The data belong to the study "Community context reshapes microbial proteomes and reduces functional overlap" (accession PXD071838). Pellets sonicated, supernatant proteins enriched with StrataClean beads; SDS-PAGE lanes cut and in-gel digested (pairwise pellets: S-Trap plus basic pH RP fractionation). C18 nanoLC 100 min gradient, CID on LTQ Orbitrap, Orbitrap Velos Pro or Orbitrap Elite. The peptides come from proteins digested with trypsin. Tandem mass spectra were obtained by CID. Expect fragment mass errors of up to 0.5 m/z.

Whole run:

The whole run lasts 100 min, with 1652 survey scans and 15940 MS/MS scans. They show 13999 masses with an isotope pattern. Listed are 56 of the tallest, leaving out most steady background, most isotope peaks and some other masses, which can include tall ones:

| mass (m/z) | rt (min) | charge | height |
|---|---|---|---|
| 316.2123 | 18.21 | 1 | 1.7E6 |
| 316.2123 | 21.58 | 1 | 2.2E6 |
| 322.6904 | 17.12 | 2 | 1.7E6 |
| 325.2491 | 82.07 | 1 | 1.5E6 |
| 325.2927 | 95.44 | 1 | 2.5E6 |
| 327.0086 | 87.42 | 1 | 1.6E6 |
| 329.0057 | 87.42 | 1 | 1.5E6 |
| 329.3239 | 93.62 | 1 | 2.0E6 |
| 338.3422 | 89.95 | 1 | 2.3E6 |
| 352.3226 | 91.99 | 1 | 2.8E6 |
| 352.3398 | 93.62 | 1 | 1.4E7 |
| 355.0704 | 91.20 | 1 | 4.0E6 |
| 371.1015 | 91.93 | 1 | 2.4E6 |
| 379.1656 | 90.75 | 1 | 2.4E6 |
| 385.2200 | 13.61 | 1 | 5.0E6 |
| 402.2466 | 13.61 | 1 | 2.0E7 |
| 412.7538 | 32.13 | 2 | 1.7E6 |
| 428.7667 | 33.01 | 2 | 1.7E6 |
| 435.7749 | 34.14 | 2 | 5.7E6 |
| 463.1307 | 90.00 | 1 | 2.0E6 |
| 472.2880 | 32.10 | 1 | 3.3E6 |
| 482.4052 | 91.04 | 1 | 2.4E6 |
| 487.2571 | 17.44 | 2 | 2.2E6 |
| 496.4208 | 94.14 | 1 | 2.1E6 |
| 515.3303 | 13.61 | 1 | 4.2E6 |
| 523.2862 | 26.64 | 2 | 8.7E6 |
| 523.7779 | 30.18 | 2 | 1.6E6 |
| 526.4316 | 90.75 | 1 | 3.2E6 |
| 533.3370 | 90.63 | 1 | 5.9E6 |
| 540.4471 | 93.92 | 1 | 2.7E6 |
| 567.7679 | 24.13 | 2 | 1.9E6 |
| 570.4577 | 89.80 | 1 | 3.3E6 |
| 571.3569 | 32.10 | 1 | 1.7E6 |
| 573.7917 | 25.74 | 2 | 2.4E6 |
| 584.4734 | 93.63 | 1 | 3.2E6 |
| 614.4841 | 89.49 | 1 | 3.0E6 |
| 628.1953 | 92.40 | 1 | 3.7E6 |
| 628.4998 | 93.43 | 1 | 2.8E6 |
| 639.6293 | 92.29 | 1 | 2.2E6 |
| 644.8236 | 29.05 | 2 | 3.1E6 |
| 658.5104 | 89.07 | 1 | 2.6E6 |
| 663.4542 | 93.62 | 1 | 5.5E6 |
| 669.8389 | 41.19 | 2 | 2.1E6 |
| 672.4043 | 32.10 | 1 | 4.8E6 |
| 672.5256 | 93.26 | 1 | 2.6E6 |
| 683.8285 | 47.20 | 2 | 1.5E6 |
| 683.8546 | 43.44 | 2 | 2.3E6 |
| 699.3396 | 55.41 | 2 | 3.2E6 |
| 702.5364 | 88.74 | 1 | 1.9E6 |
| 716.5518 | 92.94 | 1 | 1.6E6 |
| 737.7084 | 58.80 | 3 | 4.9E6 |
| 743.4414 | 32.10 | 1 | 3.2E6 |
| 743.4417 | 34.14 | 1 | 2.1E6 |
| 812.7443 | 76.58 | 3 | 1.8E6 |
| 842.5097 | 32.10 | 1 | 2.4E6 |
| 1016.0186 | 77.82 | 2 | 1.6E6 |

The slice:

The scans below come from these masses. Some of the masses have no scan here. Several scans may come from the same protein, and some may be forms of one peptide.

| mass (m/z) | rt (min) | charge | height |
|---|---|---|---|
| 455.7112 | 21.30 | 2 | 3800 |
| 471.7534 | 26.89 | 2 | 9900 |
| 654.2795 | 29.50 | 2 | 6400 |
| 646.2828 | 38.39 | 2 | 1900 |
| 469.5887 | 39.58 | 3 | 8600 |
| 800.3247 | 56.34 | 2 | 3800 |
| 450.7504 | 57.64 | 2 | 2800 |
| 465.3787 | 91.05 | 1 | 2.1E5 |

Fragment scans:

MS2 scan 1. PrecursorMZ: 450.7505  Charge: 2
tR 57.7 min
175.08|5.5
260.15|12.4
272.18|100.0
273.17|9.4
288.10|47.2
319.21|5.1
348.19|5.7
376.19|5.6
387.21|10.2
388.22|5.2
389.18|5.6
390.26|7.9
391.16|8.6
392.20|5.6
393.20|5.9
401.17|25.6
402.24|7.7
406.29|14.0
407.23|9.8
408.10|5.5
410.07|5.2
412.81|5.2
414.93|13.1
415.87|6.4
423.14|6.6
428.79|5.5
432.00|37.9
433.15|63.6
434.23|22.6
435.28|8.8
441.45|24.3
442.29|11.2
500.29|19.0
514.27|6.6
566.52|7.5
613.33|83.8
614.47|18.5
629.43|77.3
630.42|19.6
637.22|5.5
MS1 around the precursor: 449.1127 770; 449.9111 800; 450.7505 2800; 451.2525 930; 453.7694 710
Peptide candidates:
  TWLLDPR | 0.80
Source protein: Oligopeptide transport system ATP-binding protein (SAMN02745229_00300, A0A1M5QFY1, Butyrivibrio fibrisolvens), if the peptide is right
Fragment ions: 272.18 y2, 613.33 y5, 629.43 b5, 288.10 b2, 401.17 b3, 630.42 b5 M+1, 500.29 y4, 614.47 y5 M+1, 260.15 a2, 387.21 y3, 402.24 b3 M+1, 514.27 b4, 175.08 y1

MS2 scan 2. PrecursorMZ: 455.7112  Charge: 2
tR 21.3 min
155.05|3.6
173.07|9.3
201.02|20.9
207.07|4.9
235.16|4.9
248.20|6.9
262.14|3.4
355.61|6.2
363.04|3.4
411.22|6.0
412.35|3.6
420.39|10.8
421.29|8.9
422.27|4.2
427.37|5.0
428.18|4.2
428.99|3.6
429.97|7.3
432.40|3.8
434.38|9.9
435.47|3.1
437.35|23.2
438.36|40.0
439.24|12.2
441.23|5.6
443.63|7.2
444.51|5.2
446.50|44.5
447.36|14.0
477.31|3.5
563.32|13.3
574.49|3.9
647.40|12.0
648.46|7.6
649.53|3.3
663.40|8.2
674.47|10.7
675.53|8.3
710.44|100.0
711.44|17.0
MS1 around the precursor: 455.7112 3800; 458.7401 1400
Peptide candidates:
  AEFEADTK | 0.99
Source protein: Oligopeptide transport system ATP-binding protein (SAMN02745229_00300, A0A1M5QFY1, Butyrivibrio fibrisolvens)
Fragment ions: 710.44 y6, 446.50 precursor-H2O^2, 201.02 b2, 711.44 y6 M+1, 563.32 y5, 420.39 y7^2, 434.38 y4, 173.07 a2, 663.40 b6, 248.20 y2, 477.31 b4, 435.47 y4 M+1

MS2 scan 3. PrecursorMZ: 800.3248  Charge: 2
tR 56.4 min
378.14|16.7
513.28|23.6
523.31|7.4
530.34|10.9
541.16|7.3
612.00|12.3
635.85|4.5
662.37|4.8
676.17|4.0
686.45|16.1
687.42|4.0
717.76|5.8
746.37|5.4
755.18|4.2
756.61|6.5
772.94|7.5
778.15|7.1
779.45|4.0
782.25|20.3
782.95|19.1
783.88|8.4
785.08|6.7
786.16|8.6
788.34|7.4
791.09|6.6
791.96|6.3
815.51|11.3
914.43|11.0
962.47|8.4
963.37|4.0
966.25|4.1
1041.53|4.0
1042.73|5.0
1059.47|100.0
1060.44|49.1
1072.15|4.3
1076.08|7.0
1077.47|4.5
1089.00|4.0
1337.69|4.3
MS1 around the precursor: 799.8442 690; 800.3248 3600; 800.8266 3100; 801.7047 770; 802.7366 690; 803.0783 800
Peptide candidates:
  FDDYPFEYSGGM[+15.9949]R | 0.99
Source protein: Oligopeptide transport system ATP-binding protein (SAMN02745229_00300, A0A1M5QFY1, Butyrivibrio fibrisolvens)
Fragment ions: 1059.47 y9, 1060.44 y9 M+1, 513.28 a4, 378.14 b3, 686.45 y6, 612.00 y10^2, 815.51 y7, 914.43 b7, 530.34 y9^2, 962.47 y8, 541.16 b4, 1077.47 b8, 1337.69 y11, 1041.53 y9-H2O, 963.37 y8 M+1, 687.42 y6 M+1

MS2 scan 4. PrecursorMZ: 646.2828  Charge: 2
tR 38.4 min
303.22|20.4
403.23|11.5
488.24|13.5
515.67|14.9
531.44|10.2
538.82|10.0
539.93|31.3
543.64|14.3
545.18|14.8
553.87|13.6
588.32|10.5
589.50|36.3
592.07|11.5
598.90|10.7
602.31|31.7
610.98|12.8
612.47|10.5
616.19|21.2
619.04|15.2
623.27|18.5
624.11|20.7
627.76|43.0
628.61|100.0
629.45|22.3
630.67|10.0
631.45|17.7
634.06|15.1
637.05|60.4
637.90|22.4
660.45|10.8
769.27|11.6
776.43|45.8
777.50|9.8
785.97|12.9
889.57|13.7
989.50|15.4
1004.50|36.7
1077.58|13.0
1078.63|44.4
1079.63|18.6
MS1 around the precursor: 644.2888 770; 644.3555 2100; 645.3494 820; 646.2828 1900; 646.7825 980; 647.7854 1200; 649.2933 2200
Peptide candidates:
  MGVDLDNEDQR | 0.99
Source protein: Oligopeptide transport system ATP-binding protein (SAMN02745229_00300, A0A1M5QFY1, Butyrivibrio fibrisolvens)
Fragment ions: 637.05 precursor-H2O^2, 776.43 y6, 1004.50 y8, 303.22 y2, 631.45 b6, 989.50 b9, 889.57 y7, 403.23 b4, 777.50 y6 M+1

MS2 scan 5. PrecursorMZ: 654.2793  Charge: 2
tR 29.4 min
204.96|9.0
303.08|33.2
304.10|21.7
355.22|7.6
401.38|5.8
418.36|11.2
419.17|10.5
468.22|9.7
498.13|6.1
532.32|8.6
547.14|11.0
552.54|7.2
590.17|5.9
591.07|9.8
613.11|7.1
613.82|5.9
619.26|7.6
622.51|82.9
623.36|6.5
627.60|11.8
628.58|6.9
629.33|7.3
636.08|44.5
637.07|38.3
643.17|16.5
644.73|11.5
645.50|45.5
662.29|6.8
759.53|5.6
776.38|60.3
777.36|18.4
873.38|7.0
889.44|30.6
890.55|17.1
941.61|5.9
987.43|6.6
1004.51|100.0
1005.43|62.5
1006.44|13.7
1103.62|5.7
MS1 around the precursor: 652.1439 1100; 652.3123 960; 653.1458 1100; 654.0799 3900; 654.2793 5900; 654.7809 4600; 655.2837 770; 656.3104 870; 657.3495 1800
Relative to scan 4, the neutral mass is about 15.99 Da heavier. The peaks in common include that scan's y2, y6, y7 and y8.
Peptide candidates:
  M[+15.9949]GVDLDNEDQR | 0.99
Source protein: Oligopeptide transport system ATP-binding protein (SAMN02745229_00300, A0A1M5QFY1, Butyrivibrio fibrisolvens)
Fragment ions: 1004.51 y8, 776.38 y6, 645.50 precursor-H2O^2, 303.08 y2, 889.44 y7, 777.36 y6 M+1, 890.55 y7 M+1, 643.17 y5-H2O, 418.36 y3, 547.14 y4, 204.96 b2, 532.32 b5, 619.26 a6, 629.33 b6-H2O, 552.54 y9^2, 873.38 b8-NH3, 1103.62 y9

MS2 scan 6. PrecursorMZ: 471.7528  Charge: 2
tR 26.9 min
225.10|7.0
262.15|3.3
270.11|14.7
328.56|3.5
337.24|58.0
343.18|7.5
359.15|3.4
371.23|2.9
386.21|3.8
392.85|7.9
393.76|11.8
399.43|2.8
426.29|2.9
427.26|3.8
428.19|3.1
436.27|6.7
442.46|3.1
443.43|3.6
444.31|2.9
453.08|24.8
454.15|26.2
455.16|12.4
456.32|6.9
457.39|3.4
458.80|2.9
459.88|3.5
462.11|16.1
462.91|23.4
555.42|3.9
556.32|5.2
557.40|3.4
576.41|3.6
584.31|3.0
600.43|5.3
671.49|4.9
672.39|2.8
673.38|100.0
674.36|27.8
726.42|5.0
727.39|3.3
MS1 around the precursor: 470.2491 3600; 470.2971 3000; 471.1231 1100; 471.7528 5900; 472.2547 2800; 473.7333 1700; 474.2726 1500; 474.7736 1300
Peptide candidates:
  VGIPNAESR | 0.98
Source protein: Oligopeptide transport system ATP-binding protein (SAMN02745229_00300, A0A1M5QFY1, Butyrivibrio fibrisolvens)
Fragment ions: 673.38 y6, 337.24 y6^2, 674.36 y6 M+1, 462.91 precursor-H2O^2, 462.11 y4, 270.11 b3, 393.76 y7^2, 576.41 y5, 262.15 y2

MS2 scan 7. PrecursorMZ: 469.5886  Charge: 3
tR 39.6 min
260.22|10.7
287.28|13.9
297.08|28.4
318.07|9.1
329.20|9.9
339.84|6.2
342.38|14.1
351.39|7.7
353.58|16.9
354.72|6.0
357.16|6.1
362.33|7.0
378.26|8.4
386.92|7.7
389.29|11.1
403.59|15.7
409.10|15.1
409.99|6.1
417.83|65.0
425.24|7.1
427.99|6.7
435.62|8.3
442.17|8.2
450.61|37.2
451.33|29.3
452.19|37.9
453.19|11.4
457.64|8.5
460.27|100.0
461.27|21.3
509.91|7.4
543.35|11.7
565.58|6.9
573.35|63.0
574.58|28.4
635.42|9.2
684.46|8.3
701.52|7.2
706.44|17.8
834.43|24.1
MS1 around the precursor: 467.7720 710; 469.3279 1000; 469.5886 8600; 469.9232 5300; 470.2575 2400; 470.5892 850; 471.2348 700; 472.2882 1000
Peptide candidates:
  IKDYDAQIAELK | 0.99
Source protein: Oligopeptide transport system ATP-binding protein (SAMN02745229_00300, A0A1M5QFY1, Butyrivibrio fibrisolvens)
Fragment ions: 460.27 y4, 417.83 b7^2, 573.35 y5, 834.43 b7, 461.27 y4 M+1, 706.44 b6, 353.58 b6^2, 342.38 y6-H2O^2, 287.28 y5^2, 389.29 y3, 260.22 y2, 329.20 a3, 635.42 b5, 684.46 y6-NH3, 386.92 y7^2, 351.39 y6^2, 509.91 b9^2, 701.52 y6, 357.16 b3

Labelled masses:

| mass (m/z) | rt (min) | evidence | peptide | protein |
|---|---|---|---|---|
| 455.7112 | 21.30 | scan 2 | AEFEADTK | Oligopeptide transport system ATP-binding protein (A0A1M5QFY1) |
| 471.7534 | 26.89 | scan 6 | VGIPNAESR | Oligopeptide transport system ATP-binding protein (A0A1M5QFY1) |
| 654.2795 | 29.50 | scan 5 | M[+15.9949]GVDLDNEDQR | Oligopeptide transport system ATP-binding protein (A0A1M5QFY1) |
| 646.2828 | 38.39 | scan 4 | MGVDLDNEDQR | Oligopeptide transport system ATP-binding protein (A0A1M5QFY1) |
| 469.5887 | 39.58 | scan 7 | IKDYDAQIAELK | Oligopeptide transport system ATP-binding protein (A0A1M5QFY1) |
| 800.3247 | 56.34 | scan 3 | FDDYPFEYSGGM[+15.9949]R | Oligopeptide transport system ATP-binding protein (A0A1M5QFY1) |
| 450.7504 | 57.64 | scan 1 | TWLLDPR (uncertain) | Oligopeptide transport system ATP-binding protein (A0A1M5QFY1), if the peptide is right |
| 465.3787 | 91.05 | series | likely an ethoxylated polymer, one of a series with steps of C2H4O | - |

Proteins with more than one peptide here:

- Scans 2, 3, 4, 5, 6 and 7: 5 peptides of Oligopeptide transport system ATP-binding protein (SAMN02745229_00300, A0A1M5QFY1, Butyrivibrio fibrisolvens). These scans cover residues 176-187, 199-206, 274-284 and 377-398 of its 583 residues. Scan 1 may belong here too.